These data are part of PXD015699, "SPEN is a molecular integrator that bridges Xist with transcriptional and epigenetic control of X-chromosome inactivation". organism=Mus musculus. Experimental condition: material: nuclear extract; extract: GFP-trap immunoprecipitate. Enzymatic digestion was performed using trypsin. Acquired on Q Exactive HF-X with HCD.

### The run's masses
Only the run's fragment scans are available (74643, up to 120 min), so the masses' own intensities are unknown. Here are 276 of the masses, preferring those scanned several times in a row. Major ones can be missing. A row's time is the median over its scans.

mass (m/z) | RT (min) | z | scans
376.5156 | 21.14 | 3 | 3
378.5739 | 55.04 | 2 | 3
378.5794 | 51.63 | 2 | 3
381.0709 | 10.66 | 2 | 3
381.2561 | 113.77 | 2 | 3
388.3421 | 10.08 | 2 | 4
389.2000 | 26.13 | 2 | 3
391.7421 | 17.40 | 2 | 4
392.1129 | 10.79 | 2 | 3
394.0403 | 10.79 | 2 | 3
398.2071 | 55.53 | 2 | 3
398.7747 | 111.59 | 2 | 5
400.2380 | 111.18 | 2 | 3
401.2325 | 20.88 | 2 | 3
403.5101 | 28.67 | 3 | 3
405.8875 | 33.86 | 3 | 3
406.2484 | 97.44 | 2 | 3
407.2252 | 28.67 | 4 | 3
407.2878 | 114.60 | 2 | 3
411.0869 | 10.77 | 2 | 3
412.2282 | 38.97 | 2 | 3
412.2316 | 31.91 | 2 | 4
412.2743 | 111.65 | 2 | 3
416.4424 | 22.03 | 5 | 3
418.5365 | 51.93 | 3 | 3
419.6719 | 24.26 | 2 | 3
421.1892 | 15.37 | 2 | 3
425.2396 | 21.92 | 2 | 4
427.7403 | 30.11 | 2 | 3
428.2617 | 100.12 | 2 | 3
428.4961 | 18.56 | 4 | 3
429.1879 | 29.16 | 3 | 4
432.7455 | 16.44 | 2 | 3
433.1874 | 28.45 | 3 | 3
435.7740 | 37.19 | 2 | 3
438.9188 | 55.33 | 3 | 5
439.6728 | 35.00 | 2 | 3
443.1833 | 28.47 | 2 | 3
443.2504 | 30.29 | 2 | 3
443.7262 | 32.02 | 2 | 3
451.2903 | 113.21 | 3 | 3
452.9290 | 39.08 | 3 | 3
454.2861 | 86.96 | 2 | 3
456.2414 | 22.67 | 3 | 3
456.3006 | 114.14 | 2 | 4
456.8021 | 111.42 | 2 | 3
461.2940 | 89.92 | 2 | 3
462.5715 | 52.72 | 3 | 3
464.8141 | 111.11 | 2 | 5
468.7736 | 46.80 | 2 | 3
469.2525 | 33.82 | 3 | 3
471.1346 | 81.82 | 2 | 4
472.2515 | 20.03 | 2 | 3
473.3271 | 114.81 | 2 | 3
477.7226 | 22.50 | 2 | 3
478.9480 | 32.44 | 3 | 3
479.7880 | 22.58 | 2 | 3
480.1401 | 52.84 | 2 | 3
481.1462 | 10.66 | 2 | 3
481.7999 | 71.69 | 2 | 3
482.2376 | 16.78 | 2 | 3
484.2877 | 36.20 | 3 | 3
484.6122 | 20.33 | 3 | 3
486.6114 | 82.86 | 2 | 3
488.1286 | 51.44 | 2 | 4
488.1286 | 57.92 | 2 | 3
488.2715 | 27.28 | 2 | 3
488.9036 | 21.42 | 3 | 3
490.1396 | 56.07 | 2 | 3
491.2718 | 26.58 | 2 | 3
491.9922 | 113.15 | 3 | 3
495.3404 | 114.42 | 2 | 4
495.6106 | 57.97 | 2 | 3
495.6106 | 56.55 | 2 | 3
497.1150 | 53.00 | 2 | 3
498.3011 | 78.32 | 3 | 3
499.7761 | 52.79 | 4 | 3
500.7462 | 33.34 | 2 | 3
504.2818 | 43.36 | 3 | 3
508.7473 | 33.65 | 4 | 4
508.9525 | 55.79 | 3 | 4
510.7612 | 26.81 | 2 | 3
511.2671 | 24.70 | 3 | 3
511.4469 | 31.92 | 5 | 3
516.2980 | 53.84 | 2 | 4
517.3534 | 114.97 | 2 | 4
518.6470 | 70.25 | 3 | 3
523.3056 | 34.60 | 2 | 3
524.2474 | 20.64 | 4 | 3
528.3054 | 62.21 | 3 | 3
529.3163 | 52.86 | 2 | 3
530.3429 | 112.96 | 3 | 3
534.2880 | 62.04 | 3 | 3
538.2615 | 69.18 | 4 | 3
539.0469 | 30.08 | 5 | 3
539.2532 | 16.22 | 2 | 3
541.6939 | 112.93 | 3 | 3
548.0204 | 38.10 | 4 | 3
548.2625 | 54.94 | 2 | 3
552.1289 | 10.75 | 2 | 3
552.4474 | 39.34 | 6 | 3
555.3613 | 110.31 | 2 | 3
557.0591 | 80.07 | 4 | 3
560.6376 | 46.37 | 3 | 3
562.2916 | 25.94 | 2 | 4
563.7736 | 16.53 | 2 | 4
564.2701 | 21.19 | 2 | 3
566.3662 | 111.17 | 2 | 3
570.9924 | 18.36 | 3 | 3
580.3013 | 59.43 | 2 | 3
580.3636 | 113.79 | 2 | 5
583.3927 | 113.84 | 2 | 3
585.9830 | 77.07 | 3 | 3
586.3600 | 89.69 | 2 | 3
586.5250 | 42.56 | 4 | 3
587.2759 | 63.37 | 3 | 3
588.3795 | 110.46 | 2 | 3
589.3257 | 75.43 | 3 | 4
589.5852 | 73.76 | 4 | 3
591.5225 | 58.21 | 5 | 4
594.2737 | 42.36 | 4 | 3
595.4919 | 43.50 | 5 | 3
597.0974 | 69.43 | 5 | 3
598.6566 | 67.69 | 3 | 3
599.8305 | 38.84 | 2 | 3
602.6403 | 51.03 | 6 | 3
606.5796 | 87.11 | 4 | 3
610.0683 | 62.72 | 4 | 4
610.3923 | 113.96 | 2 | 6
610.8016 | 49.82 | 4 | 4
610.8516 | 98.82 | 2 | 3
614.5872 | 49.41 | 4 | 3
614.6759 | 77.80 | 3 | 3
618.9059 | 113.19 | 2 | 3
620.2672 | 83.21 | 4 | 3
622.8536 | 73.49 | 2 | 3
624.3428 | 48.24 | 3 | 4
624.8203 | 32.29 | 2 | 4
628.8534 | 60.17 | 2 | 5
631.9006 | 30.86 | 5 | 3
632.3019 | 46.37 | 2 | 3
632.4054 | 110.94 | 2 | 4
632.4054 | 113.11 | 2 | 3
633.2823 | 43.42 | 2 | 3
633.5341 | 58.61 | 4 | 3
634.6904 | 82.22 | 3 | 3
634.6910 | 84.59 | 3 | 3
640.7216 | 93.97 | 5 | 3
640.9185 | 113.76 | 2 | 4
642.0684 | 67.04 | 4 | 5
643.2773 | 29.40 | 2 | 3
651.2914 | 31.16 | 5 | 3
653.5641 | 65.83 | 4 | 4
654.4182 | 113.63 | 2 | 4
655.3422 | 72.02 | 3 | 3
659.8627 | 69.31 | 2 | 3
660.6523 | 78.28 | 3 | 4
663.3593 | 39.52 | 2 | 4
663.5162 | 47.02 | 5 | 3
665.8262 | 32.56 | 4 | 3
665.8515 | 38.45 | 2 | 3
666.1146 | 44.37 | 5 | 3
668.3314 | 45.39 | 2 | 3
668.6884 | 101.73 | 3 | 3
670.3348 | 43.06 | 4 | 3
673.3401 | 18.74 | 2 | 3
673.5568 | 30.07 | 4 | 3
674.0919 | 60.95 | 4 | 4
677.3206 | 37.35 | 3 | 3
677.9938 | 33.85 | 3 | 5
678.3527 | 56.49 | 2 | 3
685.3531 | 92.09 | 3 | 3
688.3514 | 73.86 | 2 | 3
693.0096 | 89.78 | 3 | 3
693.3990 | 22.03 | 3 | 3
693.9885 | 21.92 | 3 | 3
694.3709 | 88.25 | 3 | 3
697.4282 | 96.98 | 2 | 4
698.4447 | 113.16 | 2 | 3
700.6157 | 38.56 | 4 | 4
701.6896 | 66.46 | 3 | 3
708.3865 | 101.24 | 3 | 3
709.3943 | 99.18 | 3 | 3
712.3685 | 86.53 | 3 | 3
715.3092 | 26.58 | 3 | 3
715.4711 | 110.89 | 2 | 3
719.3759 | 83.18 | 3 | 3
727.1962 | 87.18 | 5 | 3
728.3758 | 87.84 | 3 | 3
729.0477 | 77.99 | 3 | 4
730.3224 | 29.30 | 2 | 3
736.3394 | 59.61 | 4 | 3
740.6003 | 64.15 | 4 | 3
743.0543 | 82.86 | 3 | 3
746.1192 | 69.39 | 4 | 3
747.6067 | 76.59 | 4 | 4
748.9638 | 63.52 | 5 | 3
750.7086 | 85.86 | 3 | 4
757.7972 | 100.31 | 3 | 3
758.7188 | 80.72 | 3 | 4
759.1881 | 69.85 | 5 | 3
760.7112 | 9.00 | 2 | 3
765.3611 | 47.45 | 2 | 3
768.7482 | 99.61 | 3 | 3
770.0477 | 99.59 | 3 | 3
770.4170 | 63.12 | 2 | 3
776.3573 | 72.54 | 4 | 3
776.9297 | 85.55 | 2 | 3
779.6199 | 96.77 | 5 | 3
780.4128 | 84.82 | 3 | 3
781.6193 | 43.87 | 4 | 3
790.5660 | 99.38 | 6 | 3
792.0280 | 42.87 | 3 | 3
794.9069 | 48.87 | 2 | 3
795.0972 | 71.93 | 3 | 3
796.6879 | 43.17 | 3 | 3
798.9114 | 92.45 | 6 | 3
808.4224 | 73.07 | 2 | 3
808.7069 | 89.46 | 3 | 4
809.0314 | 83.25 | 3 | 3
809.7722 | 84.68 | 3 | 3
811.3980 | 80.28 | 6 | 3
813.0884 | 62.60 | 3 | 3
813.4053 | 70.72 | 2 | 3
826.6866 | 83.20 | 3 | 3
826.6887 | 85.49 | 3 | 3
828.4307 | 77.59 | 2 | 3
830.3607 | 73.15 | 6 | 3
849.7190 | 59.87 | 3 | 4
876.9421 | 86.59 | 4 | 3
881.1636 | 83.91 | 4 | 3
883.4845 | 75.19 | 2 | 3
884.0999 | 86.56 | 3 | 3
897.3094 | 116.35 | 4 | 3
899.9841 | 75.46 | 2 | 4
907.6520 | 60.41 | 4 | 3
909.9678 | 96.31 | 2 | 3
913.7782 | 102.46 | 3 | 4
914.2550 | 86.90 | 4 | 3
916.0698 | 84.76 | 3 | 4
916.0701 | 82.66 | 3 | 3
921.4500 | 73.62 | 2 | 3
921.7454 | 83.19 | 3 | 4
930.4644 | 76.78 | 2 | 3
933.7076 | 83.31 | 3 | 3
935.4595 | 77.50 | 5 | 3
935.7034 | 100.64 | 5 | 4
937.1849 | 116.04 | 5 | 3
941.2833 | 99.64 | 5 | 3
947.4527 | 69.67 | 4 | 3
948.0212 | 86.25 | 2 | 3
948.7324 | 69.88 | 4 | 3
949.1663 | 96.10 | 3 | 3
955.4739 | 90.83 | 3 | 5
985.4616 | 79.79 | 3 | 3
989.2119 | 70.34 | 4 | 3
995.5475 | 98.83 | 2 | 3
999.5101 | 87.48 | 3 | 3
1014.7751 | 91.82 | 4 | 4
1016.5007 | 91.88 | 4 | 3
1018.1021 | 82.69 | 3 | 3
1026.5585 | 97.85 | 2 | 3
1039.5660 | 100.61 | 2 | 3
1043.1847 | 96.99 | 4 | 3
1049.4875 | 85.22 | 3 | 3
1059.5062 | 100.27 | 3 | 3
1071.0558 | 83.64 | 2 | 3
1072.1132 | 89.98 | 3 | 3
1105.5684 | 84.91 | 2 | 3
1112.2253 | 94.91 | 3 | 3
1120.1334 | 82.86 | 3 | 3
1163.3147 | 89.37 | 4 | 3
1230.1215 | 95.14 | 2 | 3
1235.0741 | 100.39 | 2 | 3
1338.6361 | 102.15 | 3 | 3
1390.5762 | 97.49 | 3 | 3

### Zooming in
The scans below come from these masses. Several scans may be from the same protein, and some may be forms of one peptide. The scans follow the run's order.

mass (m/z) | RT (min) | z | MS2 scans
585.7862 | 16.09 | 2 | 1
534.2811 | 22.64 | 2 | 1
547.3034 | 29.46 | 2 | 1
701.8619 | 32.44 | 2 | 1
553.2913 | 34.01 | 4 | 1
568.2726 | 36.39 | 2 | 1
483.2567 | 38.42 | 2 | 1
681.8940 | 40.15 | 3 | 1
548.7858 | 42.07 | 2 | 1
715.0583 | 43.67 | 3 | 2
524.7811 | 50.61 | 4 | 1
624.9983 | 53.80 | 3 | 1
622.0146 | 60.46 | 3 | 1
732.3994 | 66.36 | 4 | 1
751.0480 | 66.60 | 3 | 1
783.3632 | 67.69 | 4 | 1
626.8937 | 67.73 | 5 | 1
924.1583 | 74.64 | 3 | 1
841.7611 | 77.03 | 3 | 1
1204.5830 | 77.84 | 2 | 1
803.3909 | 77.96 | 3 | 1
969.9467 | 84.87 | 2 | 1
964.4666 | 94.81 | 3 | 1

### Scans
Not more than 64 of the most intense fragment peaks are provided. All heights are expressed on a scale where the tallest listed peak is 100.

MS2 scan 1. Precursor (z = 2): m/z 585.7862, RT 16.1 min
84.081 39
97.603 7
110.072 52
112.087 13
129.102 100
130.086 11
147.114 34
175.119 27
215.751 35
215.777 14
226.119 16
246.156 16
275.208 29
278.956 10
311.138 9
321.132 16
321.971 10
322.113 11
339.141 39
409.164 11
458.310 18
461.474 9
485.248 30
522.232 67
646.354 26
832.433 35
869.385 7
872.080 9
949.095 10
Hits:
1) SNHWGEANKK (confidence 95%)
Protein: Trinucleotide repeat-containing gene 6A protein (Tnrc6a, Q3UHK8)
Interpreted peaks:
| m/z | ion |
|---|---|
| 84.08 | immonium K-NH3 |
| 110.07 | immonium H |
| 129.10 | y1-H2O+ |
| 130.09 | y1-NH3+ |
| 147.11 | y1+ |
| 275.21 | y2+ |
| 321.13 | b3-H2O+ |
| 322.11 | b3-NH3+ |
| 339.14 | b3+ |
| 485.25 | y8++ |
| 646.35 | y6+ |
| 832.43 | y7+ |

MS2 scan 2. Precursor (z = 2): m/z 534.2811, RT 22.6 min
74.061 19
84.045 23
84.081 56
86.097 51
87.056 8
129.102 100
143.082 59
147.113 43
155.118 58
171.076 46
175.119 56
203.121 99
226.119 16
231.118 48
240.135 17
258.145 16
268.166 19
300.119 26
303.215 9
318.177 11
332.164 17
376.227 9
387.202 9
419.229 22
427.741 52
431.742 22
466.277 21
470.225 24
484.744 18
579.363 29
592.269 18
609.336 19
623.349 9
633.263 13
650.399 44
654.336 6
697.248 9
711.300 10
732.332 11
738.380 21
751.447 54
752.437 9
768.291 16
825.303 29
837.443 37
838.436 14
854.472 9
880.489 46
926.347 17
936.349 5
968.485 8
Hits:
1) VMVEKYNGK (confidence 99%)
Protein: Tyrosine-protein phosphatase non-receptor type 2 (Ptpn2, Q06180)
Interpreted peaks:
| m/z | ion |
|---|---|
| 84.05 | immonium E-H2O |
| 84.08 | immonium K-NH3 |
| 87.06 | immonium N |
| 129.10 | y1-H2O+ |
| 147.11 | y1+ |
| 203.12 | a2+ |
| 231.12 | b2+ |
| 318.18 | y3+ |
| 419.23 | y7++ |
| 484.74 | y8++ |
| 609.34 | y5+ |
| 738.38 | y6+ |
| 837.44 | y7+ |
| 968.49 | y8+ |

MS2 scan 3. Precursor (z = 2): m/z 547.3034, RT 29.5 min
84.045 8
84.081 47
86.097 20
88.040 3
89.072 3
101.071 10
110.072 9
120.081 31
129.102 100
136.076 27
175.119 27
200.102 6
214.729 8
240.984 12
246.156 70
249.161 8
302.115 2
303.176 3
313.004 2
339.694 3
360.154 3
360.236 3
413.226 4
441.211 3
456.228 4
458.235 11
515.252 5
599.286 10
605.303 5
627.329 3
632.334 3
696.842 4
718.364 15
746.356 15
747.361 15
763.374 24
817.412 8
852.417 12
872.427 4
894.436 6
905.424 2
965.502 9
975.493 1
Hits:
1) KLGYSLEQR (confidence 99%)
Protein: Histone PARylation factor 1 (Hpf1, Q8CFE2)
Interpreted peaks:
| m/z | ion |
|---|---|
| 84.05 | immonium E-H2O |
| 84.08 | immonium K-NH3 |
| 86.10 | immonium L/I |
| 101.07 | immonium Q |
| 136.08 | immonium Y |
| 175.12 | y1+ |
| 303.18 | y2+ |
| 632.33 | y5+ |
| 852.42 | y7+ |
| 965.50 | y8+ |
Probably mixed in: RQQEGFKGTFPDAR [z=3] - y2+ 246.16, b3+ 413.23, y4+ 458.24, b5+ 599.29, y5+ 605.30, b6+ 746.36, y7+ 763.37

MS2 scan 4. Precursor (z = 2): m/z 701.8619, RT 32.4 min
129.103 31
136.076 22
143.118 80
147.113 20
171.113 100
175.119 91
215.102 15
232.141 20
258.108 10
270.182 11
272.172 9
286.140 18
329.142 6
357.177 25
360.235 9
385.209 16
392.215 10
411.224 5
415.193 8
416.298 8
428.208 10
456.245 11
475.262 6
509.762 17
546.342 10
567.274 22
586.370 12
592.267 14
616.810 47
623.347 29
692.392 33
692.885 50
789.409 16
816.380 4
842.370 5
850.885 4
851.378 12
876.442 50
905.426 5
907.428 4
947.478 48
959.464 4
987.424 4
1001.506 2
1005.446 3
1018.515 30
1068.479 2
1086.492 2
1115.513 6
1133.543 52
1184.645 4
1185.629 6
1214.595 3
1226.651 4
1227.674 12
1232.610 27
Hits:
1) AVVDAASDEERLK (confidence 99%)
Protein: Histone PARylation factor 1 (Hpf1, Q8CFE2)
Interpreted peaks:
| m/z | ion |
|---|---|
| 129.10 | y1-H2O+ |
| 143.12 | a2+ |
| 147.11 | y1+ |
| 171.11 | b2+ |
| 215.10 | int(VD) |
| 258.11 | int(DAA) |
| 270.18 | b3+ |
| 286.14 | int(VDA) |
| 357.18 | int(VDAA) |
| 385.21 | b4+ |
| 415.19 | int(EER) |
| 416.30 | y3+ |
| 456.25 | b5+ |
| 509.76 | y9++ |
| 567.27 | y10++ |
| 616.81 | y11++ |
| 789.41 | y6+ |
| 876.44 | y7+ |
| 947.48 | y8+ |
| 987.42 | b10+ |
| 1018.52 | y9+ |
| 1133.54 | y10+ |
| 1214.60 | y11-H2O+ |
| 1232.61 | y11+ |

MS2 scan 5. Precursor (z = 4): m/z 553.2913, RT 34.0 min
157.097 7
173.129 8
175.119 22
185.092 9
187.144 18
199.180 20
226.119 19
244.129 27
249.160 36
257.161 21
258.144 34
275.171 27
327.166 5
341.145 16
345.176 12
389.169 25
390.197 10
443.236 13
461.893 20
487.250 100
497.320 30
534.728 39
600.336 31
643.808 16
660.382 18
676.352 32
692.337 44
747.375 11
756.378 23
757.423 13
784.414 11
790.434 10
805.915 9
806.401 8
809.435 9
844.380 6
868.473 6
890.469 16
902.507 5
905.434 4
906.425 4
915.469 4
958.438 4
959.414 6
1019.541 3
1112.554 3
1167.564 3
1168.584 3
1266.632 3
Hits:
1) DKTPLHQKYPSSEVLPDQK (confidence 90%)
Protein: Myb-related protein B (Mybl2, P48972)
Interpreted peaks:
| m/z | ion |
|---|---|
| 226.12 | b2-H2O+ |
| 244.13 | b2+ |
| 257.16 | y2-H2O+ |
| 258.14 | y2-NH3+ |
| 275.17 | y2+ |
| 327.17 | b3-H2O+ |
| 341.15 | int(PDQ) |
| 345.18 | b3+ |
| 390.20 | y3+ |
| 487.25 | y4+ |
| 600.34 | y5+ |
| 747.38 | b13-H2O++ |
| 756.38 | b13++ |
| 805.92 | b14++ |
| 915.47 | y8+ |

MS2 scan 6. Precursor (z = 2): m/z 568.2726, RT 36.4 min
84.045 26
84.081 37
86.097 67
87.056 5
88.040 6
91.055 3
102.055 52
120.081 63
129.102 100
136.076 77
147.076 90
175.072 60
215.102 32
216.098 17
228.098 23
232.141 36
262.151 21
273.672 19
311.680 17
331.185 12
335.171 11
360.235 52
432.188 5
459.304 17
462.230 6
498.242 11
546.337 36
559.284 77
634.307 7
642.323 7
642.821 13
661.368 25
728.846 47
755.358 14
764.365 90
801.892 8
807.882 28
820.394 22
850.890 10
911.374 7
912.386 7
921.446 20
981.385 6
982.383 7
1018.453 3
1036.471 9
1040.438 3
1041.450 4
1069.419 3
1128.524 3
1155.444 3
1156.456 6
Hits:
1) VDTGGFPAESR (confidence 99%)
Protein: Myb-related protein B (Mybl2, P48972)
Interpreted peaks:
| m/z | ion |
|---|---|
| 84.05 | immonium E-H2O |
| 88.04 | immonium D |
| 102.06 | immonium E |
| 120.08 | immonium F |
| 215.10 | b2+ |
| 262.15 | y2+ |
| 462.23 | y4+ |
| 559.28 | y5+ |
| 820.39 | y8+ |
| 921.45 | y9+ |
| 1018.45 | y10-H2O+ |
| 1036.47 | y10+ |

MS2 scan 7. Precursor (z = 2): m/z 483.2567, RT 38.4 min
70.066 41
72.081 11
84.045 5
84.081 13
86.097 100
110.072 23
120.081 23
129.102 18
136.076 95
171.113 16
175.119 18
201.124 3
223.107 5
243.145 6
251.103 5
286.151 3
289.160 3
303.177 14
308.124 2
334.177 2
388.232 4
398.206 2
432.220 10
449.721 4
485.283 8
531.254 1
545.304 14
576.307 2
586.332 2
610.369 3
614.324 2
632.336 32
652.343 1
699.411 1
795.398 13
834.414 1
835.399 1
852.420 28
Against scan 3, the neutral mass is about 128.09 Da lighter. The peaks in common include that scan's y1+, y2+, y5+ and y7+.
Hits:
1) LGYSLEQR (confidence 99%)
Protein: Histone PARylation factor 1 (Hpf1, Q8CFE2)
Interpreted peaks:
| m/z | ion |
|---|---|
| 84.05 | immonium E-H2O |
| 86.10 | immonium L/I |
| 136.08 | immonium Y |
| 171.11 | b2+ |
| 175.12 | y1+ |
| 201.12 | int(SL) |
| 223.11 | int(YS-CO) |
| 251.10 | int(YS) |
| 286.15 | y2-NH3+ |
| 303.18 | y2+ |
| 308.12 | int(GYS) |
| 334.18 | b3+ |
| 398.21 | y6++ |
| 432.22 | y3+ |
| 545.30 | y4+ |
| 614.32 | y5-H2O+ |
| 632.34 | y5+ |
| 795.40 | y6+ |
| 834.41 | y7-H2O+ |
| 835.40 | y7-NH3+ |
| 852.42 | y7+ |

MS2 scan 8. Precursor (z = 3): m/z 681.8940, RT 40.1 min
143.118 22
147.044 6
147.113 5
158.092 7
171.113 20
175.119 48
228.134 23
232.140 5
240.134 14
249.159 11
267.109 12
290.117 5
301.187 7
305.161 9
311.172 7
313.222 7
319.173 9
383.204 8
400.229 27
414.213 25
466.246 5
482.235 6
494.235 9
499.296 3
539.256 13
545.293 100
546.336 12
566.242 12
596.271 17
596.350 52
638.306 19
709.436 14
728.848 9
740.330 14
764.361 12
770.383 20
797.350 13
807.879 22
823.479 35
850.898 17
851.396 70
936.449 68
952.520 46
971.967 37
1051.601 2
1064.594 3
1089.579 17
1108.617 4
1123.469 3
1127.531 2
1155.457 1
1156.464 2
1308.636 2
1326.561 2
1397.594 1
Hits: none found

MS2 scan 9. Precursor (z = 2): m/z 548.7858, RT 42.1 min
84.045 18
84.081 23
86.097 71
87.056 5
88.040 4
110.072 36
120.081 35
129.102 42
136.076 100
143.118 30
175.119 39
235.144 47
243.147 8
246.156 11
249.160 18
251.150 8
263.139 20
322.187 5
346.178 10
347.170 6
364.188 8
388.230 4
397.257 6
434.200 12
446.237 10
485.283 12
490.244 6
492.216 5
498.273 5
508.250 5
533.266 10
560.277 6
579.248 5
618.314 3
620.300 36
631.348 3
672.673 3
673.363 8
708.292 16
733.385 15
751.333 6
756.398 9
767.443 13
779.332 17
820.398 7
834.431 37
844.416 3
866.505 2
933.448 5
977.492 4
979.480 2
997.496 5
Hits:
1) VYTLSVSGDR (confidence 99%)
Protein: Mitotic checkpoint protein BUB3 (Bub3, Q9WVA3)
Interpreted peaks:
| m/z | ion |
|---|---|
| 86.10 | immonium L/I |
| 88.04 | immonium D |
| 136.08 | immonium Y |
| 175.12 | y1+ |
| 235.14 | a2+ |
| 263.14 | b2+ |
| 346.18 | b3-H2O+ |
| 347.17 | y3+ |
| 364.19 | b3+ |
| 434.20 | y4+ |
| 490.24 | y9-H2O++ |
| 533.27 | y5+ |
| 620.30 | y6+ |
| 733.39 | y7+ |
| 834.43 | y8+ |
| 979.48 | y9-H2O+ |
| 997.50 | y9+ |

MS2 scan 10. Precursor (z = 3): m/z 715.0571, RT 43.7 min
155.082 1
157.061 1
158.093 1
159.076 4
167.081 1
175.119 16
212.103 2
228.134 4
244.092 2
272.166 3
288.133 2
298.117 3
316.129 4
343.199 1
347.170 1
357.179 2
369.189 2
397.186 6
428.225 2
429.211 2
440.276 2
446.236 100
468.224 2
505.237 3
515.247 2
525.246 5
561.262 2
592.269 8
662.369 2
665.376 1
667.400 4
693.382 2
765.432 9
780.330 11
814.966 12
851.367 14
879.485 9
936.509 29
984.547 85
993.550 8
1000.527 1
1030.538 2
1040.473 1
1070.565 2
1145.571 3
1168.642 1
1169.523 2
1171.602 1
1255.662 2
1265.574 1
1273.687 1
Hits:
1) SAINEVVTREYTINIHKR (confidence 99%)
Protein: Large ribosomal subunit protein eL31 (Rpl31, P62900)
Interpreted peaks:
| m/z | ion |
|---|---|
| 158.09 | y1-NH3+ |
| 159.08 | b2+ |
| 175.12 | y1+ |
| 228.13 | int(IN) |
| 244.09 | int(NE) |
| 357.18 | int(INE) |
| 440.28 | y3+ |
| 515.25 | b5+ |
| 662.37 | y16+++ |
| 665.38 | y10++ |
| 667.40 | y5+ |
| 765.43 | y12++ |
| 814.97 | y13++ |
| 879.49 | y14++ |
| 936.51 | y15++ |
| 984.55 | y16-NH3++ |

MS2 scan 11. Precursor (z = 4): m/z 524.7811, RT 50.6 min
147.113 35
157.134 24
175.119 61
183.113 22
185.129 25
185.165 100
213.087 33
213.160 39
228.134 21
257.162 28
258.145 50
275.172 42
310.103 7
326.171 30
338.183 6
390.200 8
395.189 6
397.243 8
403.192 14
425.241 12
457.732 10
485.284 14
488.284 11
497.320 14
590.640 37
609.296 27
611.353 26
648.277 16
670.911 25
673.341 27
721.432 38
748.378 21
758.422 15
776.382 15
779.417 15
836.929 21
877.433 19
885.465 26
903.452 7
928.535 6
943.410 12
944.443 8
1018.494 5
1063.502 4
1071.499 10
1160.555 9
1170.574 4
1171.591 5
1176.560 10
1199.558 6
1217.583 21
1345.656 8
Hits:
1) VLNPDLVKGPWTKEEDQK (confidence 99%)
Protein: Myb-related protein B (Mybl2, P48972)
Interpreted peaks:
| m/z | ion |
|---|---|
| 147.11 | y1+ |
| 185.17 | a2+ |
| 213.09 | int(PD) |
| 213.16 | b2+ |
| 228.13 | int(LN) |
| 257.16 | y2-H2O+ |
| 258.15 | y2-NH3+ |
| 275.17 | y2+ |
| 326.17 | int(PDL) |
| 390.20 | y3+ |
| 425.24 | int(PDLV) |
| 590.64 | y15+++ |
| 609.30 | y10++ |
| 648.28 | y5+ |
| 673.34 | y11++ |
| 776.38 | y6+ |
| 779.42 | y13++ |
| 836.93 | y14++ |
| 877.43 | y7+ |
| 885.47 | y15++ |
| 1063.50 | y8+ |
| 1160.56 | y9+ |
| 1199.56 | y10-H2O+ |
| 1217.58 | y10+ |
| 1345.66 | y11+ |

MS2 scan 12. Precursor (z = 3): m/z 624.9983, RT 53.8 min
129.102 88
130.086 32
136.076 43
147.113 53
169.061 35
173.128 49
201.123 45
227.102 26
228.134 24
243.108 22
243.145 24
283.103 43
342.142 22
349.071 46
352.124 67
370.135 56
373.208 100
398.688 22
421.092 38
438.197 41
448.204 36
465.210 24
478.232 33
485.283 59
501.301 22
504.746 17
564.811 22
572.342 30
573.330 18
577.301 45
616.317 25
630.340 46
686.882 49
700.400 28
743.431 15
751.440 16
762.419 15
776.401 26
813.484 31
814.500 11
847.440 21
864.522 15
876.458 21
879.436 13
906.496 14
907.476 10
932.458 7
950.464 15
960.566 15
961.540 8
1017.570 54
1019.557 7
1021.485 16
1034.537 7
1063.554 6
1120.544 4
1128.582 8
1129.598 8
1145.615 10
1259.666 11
Hits:
1) EGNSLLNQGFLQAKPEK (confidence 99%)
Protein: Myb-related protein B (Mybl2, P48972)
Interpreted peaks:
| m/z | ion |
|---|---|
| 129.10 | y1-H2O+ |
| 130.09 | y1-NH3+ |
| 147.11 | y1+ |
| 169.06 | b2-H2O+ |
| 283.10 | b3-H2O+ |
| 370.14 | b4-H2O+ |
| 373.21 | y3+ |
| 501.30 | y4+ |
| 564.81 | y10-NH3++ |
| 572.34 | y5+ |
| 630.34 | y11++ |
| 686.88 | y12++ |
| 700.40 | y6+ |
| 743.43 | y13++ |
| 813.48 | y7+ |
| 960.57 | y8+ |
| 1017.57 | y9+ |
| 1145.62 | y10+ |
| 1259.67 | y11+ |

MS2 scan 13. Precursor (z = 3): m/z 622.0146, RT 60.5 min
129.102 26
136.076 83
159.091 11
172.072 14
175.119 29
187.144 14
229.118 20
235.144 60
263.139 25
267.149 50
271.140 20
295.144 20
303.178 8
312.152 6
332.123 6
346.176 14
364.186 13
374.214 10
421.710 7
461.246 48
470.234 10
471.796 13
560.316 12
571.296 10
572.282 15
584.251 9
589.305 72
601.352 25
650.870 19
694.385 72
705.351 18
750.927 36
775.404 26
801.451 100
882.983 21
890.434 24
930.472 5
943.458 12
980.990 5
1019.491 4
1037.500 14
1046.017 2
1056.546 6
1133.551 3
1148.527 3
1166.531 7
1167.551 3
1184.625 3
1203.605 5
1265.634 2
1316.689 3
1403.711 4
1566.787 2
Relative to scan 9, this peptide measures about 767.46 Da heavier. Recurring here: that scan's b2+, b3+ and y1+.
Hits:
1) VYTLSVSGDRLIVGTAGR (confidence 99%)
Protein: Mitotic checkpoint protein BUB3 (Bub3, Q9WVA3)
Interpreted peaks:
| m/z | ion |
|---|---|
| 136.08 | immonium Y |
| 175.12 | y1+ |
| 235.14 | a2+ |
| 263.14 | b2+ |
| 303.18 | y3+ |
| 346.18 | b3-H2O+ |
| 364.19 | b3+ |
| 461.25 | y5+ |
| 471.80 | y9++ |
| 560.32 | y6+ |
| 650.87 | y13++ |
| 694.39 | y14++ |
| 750.93 | y15++ |
| 801.45 | y16++ |
| 882.98 | y17++ |
Probably mixed in: FFVETVGHYSLFLTHSEKGER [z=4] - b2+ 295.14, y6+ 705.35, y8+ 943.46, y9+ 1056.55, b10+ 1167.55, y10+ 1203.61, y11+ 1316.69, y13+ 1566.79

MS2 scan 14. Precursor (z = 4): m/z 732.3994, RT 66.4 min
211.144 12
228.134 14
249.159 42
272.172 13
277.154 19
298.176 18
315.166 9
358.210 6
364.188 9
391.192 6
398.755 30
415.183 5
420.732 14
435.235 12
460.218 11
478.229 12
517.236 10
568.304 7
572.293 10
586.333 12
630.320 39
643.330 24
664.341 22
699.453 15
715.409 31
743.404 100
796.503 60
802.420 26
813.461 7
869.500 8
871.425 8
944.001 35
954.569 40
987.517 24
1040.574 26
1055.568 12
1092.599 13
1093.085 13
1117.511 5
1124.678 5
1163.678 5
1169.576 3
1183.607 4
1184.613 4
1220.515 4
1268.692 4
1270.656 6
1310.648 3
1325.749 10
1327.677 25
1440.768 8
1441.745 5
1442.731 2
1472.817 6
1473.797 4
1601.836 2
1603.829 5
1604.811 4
Hits:
1) SSRGELIPISPSTEFGGSGIGTPPSVLKR (confidence 90%)
Protein: Myb-related protein B (Mybl2, P48972)
Interpreted peaks:
| m/z | ion |
|---|---|
| 211.14 | int(IP) |
| 228.13 | int(GIG) |
| 298.18 | int(PIS) |
| 315.17 | int(GSGI) |
| 398.76 | y7++ |
| 415.18 | int(PSTE) |
| 420.73 | b8++ |
| 517.24 | b5+ |
| 568.30 | y17+++ |
| 630.32 | b6+ |
| 699.45 | y6+ |
| 715.41 | a7+ |
| 743.40 | b7+ |
| 796.50 | y7+ |
| 944.00 | y19++ |
| 954.57 | y9+ |
| 987.52 | y20++ |
| 1040.57 | b10+ |
| 1124.68 | y11+ |
| 1325.75 | y14+ |
| 1472.82 | y15+ |
Probably mixed in: IYNSIYIGSQDALIAHYPR [z=3] - y2+ 272.17, b2+ 277.15, y3+ 435.24, b4+ 478.23, y4+ 572.29, y5+ 643.33, y7+ 869.50, y9+ 1055.57, y11+ 1270.66, y12+ 1327.68, y14+ 1603.83

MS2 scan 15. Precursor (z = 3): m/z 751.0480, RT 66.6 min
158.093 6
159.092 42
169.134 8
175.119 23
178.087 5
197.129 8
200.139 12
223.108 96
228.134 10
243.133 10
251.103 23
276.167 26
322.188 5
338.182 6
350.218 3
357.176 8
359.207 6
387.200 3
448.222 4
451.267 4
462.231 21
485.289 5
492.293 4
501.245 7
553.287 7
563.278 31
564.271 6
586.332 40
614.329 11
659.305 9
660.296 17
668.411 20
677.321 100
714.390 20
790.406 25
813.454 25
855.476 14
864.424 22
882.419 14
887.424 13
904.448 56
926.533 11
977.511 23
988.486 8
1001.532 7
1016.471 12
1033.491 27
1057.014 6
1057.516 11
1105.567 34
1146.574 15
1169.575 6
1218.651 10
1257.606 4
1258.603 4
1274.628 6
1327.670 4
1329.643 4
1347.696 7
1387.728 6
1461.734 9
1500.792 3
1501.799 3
Hits:
1) SYYTVHLLQLENINTGETR (confidence 99%)
Protein: Tyrosine-protein phosphatase non-receptor type 2 (Ptpn2, Q06180)
Interpreted peaks:
| m/z | ion |
|---|---|
| 158.09 | y1-NH3+ |
| 175.12 | y1+ |
| 200.14 | int(NI-CO) |
| 223.11 | a2+ |
| 228.13 | int(NI) |
| 243.13 | int(LE) |
| 251.10 | b2+ |
| 276.17 | y2+ |
| 338.18 | int(TVH) |
| 350.22 | int(VHL) |
| 357.18 | int(LEN) |
| 387.20 | y3-H2O+ |
| 451.27 | int(TVHL) |
| 462.23 | y4+ |
| 492.29 | int(HLLQ) |
| 501.25 | int(YTVH) |
| 553.29 | b9++ |
| 563.28 | y5+ |
| 659.31 | y6-H2O+ |
| 660.30 | y6-NH3+ |
| 677.32 | y6+ |
| 790.41 | y7+ |
| 864.42 | b7+ |
| 887.42 | y8-NH3+ |
| 904.45 | y8+ |
| 977.51 | b8+ |
| 988.49 | b17++ |
| 1016.47 | y9-NH3+ |
| 1033.49 | y9+ |
| 1105.57 | b9+ |
| 1146.57 | y10+ |
| 1218.65 | b10+ |
| 1257.61 | y11-NH3+ |
| 1258.60 | y11-NH3+ isotope |
| 1274.63 | y11+ |
| 1347.70 | b11+ |
| 1387.73 | y12+ |
| 1461.73 | b12+ |
| 1500.79 | y13+ |
| 1501.80 | y13+ isotope |

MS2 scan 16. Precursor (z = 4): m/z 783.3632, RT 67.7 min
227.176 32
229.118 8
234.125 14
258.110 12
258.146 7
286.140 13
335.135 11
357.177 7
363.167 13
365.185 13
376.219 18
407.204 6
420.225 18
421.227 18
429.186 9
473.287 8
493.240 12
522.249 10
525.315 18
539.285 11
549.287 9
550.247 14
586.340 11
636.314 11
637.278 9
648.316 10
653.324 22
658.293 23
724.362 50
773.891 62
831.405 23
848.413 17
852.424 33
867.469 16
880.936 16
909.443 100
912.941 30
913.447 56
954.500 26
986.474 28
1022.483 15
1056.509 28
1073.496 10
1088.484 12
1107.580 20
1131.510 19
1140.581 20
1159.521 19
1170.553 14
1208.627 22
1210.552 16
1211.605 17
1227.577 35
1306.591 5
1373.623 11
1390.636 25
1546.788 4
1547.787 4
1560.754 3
Hits:
1) YQHTGAVLDCAFYDPTHAWSGGLDHQLK (confidence 90%)
Protein: Mitotic checkpoint protein BUB3 (Bub3, Q9WVA3)
Interpreted peaks:
| m/z | ion |
|---|---|
| 286.14 | int(GLD) |
| 407.20 | int(PTHA) |
| 429.19 | b3+ |
| 493.24 | b9++ |
| 525.32 | y4+ |
| 658.29 | b6+ |
| 773.89 | y14++ |
| 831.41 | y15++ |
| 867.47 | y8+ |
| 912.94 | y16++ |
| 913.45 | y16++ isotope |
| 954.50 | y9+ |
| 986.47 | y17++ |
| 1073.50 | y19++ |
| 1088.48 | b10+ |
| 1140.58 | y10+ |
| 1159.52 | b11+ |
| 1306.59 | b12+ |
| 1546.79 | y14+ |
| 1547.79 | y14+ isotope |

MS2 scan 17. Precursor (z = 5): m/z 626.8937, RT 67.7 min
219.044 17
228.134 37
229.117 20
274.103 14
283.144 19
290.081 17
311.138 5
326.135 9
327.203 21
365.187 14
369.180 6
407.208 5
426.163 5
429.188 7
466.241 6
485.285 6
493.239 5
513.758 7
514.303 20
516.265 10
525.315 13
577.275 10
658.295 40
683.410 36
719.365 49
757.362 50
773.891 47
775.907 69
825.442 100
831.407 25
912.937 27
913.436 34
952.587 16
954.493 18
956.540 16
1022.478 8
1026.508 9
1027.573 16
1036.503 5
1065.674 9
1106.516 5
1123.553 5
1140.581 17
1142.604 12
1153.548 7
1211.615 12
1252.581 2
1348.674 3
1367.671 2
Same neutral mass as scan 16, at another charge and at about the same time. The peaks in common include that scan's b6+, b9++, y4+, y9+, y10+, y14++, y15++ and y16++.
Hits:
1) YQHTGAVLDCAFYDPTHAWSGGLDHQLK (confidence 90%)
Protein: Mitotic checkpoint protein BUB3 (Bub3, Q9WVA3)
Interpreted peaks:
| m/z | ion |
|---|---|
| 228.13 | int(GAV) |
| 290.08 | int(DCA) |
| 426.16 | int(FYD) |
| 429.19 | b3+ |
| 493.24 | b9++ |
| 516.27 | y14+++ |
| 525.32 | y4+ |
| 658.30 | b6+ |
| 757.36 | b7+ |
| 773.89 | y14++ |
| 831.41 | y15++ |
| 912.94 | y16++ |
| 913.44 | y16++ isotope |
| 954.49 | y9+ |
| 1123.55 | y10-NH3+ |
| 1140.58 | y10+ |
| 1211.62 | y11+ |
| 1348.67 | y12+ |

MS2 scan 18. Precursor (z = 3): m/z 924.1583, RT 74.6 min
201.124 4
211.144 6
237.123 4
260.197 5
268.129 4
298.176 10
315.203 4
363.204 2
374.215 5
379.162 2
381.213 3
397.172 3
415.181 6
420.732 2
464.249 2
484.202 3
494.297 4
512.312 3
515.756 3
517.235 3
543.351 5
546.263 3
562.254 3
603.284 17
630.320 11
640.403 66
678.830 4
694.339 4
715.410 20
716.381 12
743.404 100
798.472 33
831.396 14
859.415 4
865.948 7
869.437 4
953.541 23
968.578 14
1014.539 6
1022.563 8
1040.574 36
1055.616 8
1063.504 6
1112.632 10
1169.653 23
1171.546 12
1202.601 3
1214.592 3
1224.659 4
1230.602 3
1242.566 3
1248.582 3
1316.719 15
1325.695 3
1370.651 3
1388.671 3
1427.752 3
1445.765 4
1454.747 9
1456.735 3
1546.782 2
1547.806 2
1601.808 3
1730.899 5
Relative to scan 14, the neutral mass is about 156.12 Da lighter. Recurring here: that scan's b5+, b6+, b7+, b8++ and b10+. Moved by the same mass: that scan's y6+ to 543.35 (y5+ here), y7+ to 640.40 (y6+ here), y9+ to 798.47 (y8+ here), y11+ to 968.58 (y10+ here), y14+ to 1169.65 (y13+ here).
Hits:
1) SSRGELIPISPSTEFGGSGIGTPPSVLK (confidence 99%)
Protein: Myb-related protein B (Mybl2, P48972)
Interpreted peaks:
| m/z | ion |
|---|---|
| 201.12 | int(IS) |
| 211.14 | int(IP) |
| 260.20 | y2+ |
| 298.18 | int(PIS) |
| 363.20 | b7-H2O++ |
| 381.21 | int(PPSV) |
| 415.18 | int(PSTE) |
| 420.73 | b8++ |
| 494.30 | int(PPSVL) |
| 517.24 | b5+ |
| 543.35 | y5+ |
| 562.25 | int(PSTEF) |
| 630.32 | b6+ |
| 640.40 | y6+ |
| 715.41 | a7+ |
| 743.40 | b7+ |
| 798.47 | y8+ |
| 865.95 | y18++ |
| 953.54 | b9+ |
| 968.58 | y10+ |
| 1014.54 | y21++ |
| 1022.56 | b10-H2O+ |
| 1040.57 | b10+ |
| 1055.62 | y11+ |
| 1112.63 | y12+ |
| 1169.65 | y13+ |
| 1224.66 | b12+ |
| 1316.72 | y14+ |
| 1325.70 | b13+ |
| 1427.75 | y15-H2O+ |
| 1445.77 | y15+ |
| 1454.75 | b14+ |
| 1601.81 | b15+ |
| 1730.90 | y18+ |

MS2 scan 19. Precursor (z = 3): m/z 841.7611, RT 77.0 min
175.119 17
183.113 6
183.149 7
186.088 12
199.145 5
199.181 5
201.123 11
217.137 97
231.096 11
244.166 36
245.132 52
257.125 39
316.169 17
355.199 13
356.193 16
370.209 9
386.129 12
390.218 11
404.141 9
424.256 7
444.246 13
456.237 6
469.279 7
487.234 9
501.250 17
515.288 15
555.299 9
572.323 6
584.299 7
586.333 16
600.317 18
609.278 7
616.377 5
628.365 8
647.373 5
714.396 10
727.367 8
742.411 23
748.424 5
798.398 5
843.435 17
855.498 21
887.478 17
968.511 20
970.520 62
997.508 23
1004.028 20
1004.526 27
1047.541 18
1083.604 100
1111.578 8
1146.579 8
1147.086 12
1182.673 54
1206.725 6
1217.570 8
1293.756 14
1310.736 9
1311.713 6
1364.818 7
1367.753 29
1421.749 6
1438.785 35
Hits:
1) DSNSLAYYNMASGAVIHLALKER (confidence 90%)
Protein: Splicing factor 3A subunit 1 (Sf3a1, Q8K4Z5)
Interpreted peaks:
| m/z | ion |
|---|---|
| 175.12 | y1+ |
| 386.13 | b4-H2O+ |
| 404.14 | b4+ |
| 616.38 | y5+ |
| 748.42 | y14++ |
| 968.51 | y17++ |
| 1004.03 | y18++ |
| 1004.53 | y18++ isotope |
| 1206.73 | y11+ |
| 1293.76 | y12+ |
| 1364.82 | y13+ |
Probably mixed in: MIAGQVLDINLAAEPK [z=2] - y2+ 244.17, b2+ 245.13, b3+ 316.17, y4+ 444.25, b5+ 501.25, b6+ 600.32, y6+ 628.37, y7+ 742.41, y8+ 855.50, y9+ 970.52, y10+ 1083.60, y11+ 1182.67, y12+ 1310.74, y13+ 1367.75, y14+ 1438.79

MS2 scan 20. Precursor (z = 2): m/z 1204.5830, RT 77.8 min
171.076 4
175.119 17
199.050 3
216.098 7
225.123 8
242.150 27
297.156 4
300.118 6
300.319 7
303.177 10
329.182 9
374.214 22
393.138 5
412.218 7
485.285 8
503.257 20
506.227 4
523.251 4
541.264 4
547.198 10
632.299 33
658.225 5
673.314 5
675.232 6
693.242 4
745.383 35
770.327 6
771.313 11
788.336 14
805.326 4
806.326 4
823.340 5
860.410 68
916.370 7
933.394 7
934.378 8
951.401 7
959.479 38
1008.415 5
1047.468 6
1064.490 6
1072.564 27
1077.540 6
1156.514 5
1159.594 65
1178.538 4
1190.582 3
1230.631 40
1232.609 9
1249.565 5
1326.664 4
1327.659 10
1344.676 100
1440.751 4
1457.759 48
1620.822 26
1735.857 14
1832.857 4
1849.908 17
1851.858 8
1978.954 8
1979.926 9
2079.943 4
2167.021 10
Hits:
1) LQSTENDYINASLVDIEEAQR (confidence 99%)
Protein: Tyrosine-protein phosphatase non-receptor type 2 (Ptpn2, Q06180)
Interpreted peaks:
| m/z | ion |
|---|---|
| 175.12 | y1+ |
| 216.10 | int(QS) |
| 225.12 | b2-NH3+ |
| 242.15 | b2+ |
| 303.18 | y2+ |
| 329.18 | b3+ |
| 374.21 | y3+ |
| 393.14 | int(NDY) |
| 412.22 | b4-H2O+ |
| 503.26 | y4+ |
| 506.23 | int(NDYI) |
| 541.26 | b5-H2O+ |
| 632.30 | y5+ |
| 673.31 | b6+ |
| 745.38 | y6+ |
| 770.33 | b7-H2O+ |
| 771.31 | b7-NH3+ |
| 788.34 | b7+ |
| 860.41 | y7+ |
| 933.39 | b8-H2O+ |
| 934.38 | b8-NH3+ |
| 951.40 | b8+ |
| 959.48 | y8+ |
| 1047.47 | b9-NH3+ |
| 1064.49 | b9+ |
| 1072.56 | y9+ |
| 1159.59 | y10+ |
| 1178.54 | b10+ |
| 1230.63 | y11+ |
| 1249.57 | b11+ |
| 1326.66 | y12-H2O+ |
| 1327.66 | y12-NH3+ |
| 1344.68 | y12+ |
| 1457.76 | y13+ |
| 1620.82 | y14+ |
| 1735.86 | y15+ |
| 1832.86 | y16-NH3+ |
| 2167.02 | y19+ |

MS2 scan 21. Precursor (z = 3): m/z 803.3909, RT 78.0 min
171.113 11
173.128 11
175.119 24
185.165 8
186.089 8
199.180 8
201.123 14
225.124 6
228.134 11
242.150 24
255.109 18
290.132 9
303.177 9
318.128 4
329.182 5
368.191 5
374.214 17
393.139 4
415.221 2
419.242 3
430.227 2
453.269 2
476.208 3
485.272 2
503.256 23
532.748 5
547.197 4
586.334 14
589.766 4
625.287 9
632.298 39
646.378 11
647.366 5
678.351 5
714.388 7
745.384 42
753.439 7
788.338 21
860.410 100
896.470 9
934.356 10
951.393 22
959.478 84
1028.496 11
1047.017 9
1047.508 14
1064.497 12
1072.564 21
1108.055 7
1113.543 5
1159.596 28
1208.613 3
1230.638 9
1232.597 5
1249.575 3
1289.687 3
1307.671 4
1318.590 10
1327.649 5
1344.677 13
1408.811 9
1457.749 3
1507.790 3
The same neutral mass as scan 20, at another charge and at about the same time. Shared peaks include that scan's y6+, y7+, y8+, y9+, y10+, y11+, y12+ and y13+.
Hits:
1) LQSTENDYINASLVDIEEAQR (confidence 99%)
Protein: Tyrosine-protein phosphatase non-receptor type 2 (Ptpn2, Q06180)
Interpreted peaks:
| m/z | ion |
|---|---|
| 173.13 | int(SL-CO) |
| 175.12 | y1+ |
| 186.09 | int(NA) |
| 201.12 | int(SL) |
| 225.12 | b2-NH3+ |
| 228.13 | int(IN) |
| 242.15 | b2+ |
| 303.18 | y2+ |
| 318.13 | int(STE) |
| 329.18 | b3+ |
| 374.21 | y3+ |
| 393.14 | int(NDY) |
| 415.22 | int(SLVD) |
| 430.23 | b4+ |
| 503.26 | y4+ |
| 632.30 | y5+ |
| 745.38 | y6+ |
| 788.34 | b7+ |
| 860.41 | y7+ |
| 959.48 | y8+ |
| 1064.50 | b9+ |
| 1072.56 | y9+ |
| 1159.60 | y10+ |
| 1230.64 | y11+ |
| 1249.58 | b11+ |
| 1318.59 | b12-H2O+ |
| 1327.65 | y12-NH3+ |
| 1344.68 | y12+ |
| 1457.75 | y13+ |

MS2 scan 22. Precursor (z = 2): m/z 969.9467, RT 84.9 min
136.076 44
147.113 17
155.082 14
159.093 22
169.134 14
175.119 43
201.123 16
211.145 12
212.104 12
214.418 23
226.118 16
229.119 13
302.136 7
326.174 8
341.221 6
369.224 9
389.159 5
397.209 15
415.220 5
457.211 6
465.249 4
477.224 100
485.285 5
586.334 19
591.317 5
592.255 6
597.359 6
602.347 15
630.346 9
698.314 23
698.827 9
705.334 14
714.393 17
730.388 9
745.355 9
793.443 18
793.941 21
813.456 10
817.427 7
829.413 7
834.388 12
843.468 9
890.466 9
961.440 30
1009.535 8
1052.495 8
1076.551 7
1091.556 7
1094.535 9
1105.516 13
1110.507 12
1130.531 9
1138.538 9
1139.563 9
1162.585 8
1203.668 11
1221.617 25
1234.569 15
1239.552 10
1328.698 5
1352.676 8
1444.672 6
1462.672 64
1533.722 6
Hits:
1) (ac)-SATIEREFEELDAQCR (confidence 99%)
Protein: Tyrosine-protein phosphatase non-receptor type 2 (Ptpn2, Q06180)
Interpreted peaks:
| m/z | ion |
|---|---|
| 175.12 | y1+ |
| 201.12 | int(LD-CO) |
| 229.12 | int(LD) |
| 302.14 | b3+ |
| 389.16 | y3-NH3+ |
| 397.21 | b4-H2O+ |
| 415.22 | b4+ |
| 477.22 | y4+ |
| 592.26 | y5+ |
| 698.31 | y11++ |
| 705.33 | y6+ |
| 829.41 | b7+ |
| 834.39 | y7+ |
| 961.44 | p-NH3++ |
| 1105.52 | b9+ |
| 1110.51 | y9+ |
| 1234.57 | b10+ |
| 1239.55 | y10+ |
| 1444.67 | b12-H2O+ |
| 1462.67 | b12+ |
| 1533.72 | b13+ |

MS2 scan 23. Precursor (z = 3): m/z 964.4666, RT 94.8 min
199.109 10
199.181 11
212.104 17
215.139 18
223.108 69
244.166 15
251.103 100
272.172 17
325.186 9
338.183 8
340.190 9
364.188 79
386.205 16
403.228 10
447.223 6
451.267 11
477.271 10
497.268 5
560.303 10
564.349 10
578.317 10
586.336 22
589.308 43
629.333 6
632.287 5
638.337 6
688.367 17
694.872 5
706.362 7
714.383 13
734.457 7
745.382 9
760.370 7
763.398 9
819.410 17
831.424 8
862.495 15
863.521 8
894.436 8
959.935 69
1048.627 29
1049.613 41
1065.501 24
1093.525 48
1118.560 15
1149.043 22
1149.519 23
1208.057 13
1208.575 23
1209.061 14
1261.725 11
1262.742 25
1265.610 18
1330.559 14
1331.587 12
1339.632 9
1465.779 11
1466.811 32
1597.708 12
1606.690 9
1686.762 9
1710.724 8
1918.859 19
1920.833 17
Hits:
1) SYILTQGPLPNT(-h2o)CCHFWLM(ox)VWQQK (confidence 20%)
2) SYILTQGPLPNT(-h2o)CCHFW(ox)LMVWQQK (confidence 5%)
3) SYILTQGPLP(ox)NT(-h2o)CCHFWLMVWQQK (confidence 5%)
These differ only in where the modification sits.
Protein: Tyrosine-protein phosphatase non-receptor type 2 (Ptpn2, Q06180), if the peptide is right
Interpreted peaks, assuming the first:
| m/z | ion |
|---|---|
| 212.10 | int(PN) |
| 215.14 | int(LT) |
| 223.11 | a2+ |
| 251.10 | b2+ |
| 325.19 | int(LPN) |
| 364.19 | b3+ |
| 386.21 | y3-NH3+ |
| 403.23 | y3+ |
| 477.27 | b4+ |
| 560.30 | b5-H2O+ |
| 578.32 | b5+ |
| 589.31 | y4+ |
| 688.37 | y5+ |
| 745.38 | b7-H2O+ |
| 763.40 | b7+ |
| 959.94 | y15++ |
| 1093.53 | y18++ |
| 1149.04 | y19-NH3++ |
| 1208.06 | y20++ |
| 1918.86 | y15+ |

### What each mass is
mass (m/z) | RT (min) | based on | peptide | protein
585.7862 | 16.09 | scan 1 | SNHWGEANKK | Tnrc6a
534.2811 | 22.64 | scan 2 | VMVEKYNGK | Ptpn2
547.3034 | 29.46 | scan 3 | KLGYSLEQR | Hpf1
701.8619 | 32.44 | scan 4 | AVVDAASDEERLK | Hpf1
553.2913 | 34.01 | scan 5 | DKTPLHQKYPSSEVLPDQK | Mybl2
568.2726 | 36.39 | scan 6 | VDTGGFPAESR | Mybl2
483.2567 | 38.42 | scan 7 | LGYSLEQR | Hpf1
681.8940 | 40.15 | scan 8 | unknown | -
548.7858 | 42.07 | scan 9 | VYTLSVSGDR | Bub3
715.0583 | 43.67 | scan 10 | SAINEVVTREYTINIHKR | Rpl31
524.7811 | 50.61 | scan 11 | VLNPDLVKGPWTKEEDQK | Mybl2
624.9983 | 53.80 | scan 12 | EGNSLLNQGFLQAKPEK | Mybl2
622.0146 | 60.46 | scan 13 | VYTLSVSGDRLIVGTAGR | Bub3
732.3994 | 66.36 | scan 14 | SSRGELIPISPSTEFGGSGIGTPPSVLKR | Mybl2
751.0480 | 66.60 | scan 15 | SYYTVHLLQLENINTGETR | Ptpn2
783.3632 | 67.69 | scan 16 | YQHTGAVLDCAFYDPTHAWSGGLDHQLK | Bub3
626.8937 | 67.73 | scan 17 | YQHTGAVLDCAFYDPTHAWSGGLDHQLK | Bub3
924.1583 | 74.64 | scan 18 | SSRGELIPISPSTEFGGSGIGTPPSVLK | Mybl2
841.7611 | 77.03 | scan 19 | DSNSLAYYNMASGAVIHLALKER | Sf3a1
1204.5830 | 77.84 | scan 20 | LQSTENDYINASLVDIEEAQR | Ptpn2
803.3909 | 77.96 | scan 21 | LQSTENDYINASLVDIEEAQR | Ptpn2
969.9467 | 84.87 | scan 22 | (ac)-SATIEREFEELDAQCR | Ptpn2
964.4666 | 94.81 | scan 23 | SYILTQGPLPNT(-h2o)CCHFWLM(ox)VWQQK (only a guess) | Ptpn2, if the peptide is right

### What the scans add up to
- Scans 2, 15, 20, 21 and 22: 4 peptides of Tyrosine-protein phosphatase non-receptor type 2 (Ptpn2, Q06180). These scans cover residues 2-17, 61-81, 152-170 and 308-316 of its 406 residues. Scan 23 may belong here too.
- Scans 3, 4 and 7: 3 peptides of Histone PARylation factor 1 (Hpf1, Q8CFE2). These scans cover residues 198-206 and 254-266 of its 346 residues.
- Scans 5, 6, 11, 12, 14 and 18: 6 peptides of Myb-related protein B (Mybl2, P48972). These scans cover residues 76-93, 184-194, 387-415, 495-513 and 630-646 of its 704 residues.
- Scans 9, 13, 16 and 17: 3 peptides of Mitotic checkpoint protein BUB3 (Bub3, Q9WVA3). These scans cover residues 53-80 and 140-157 of its 326 residues.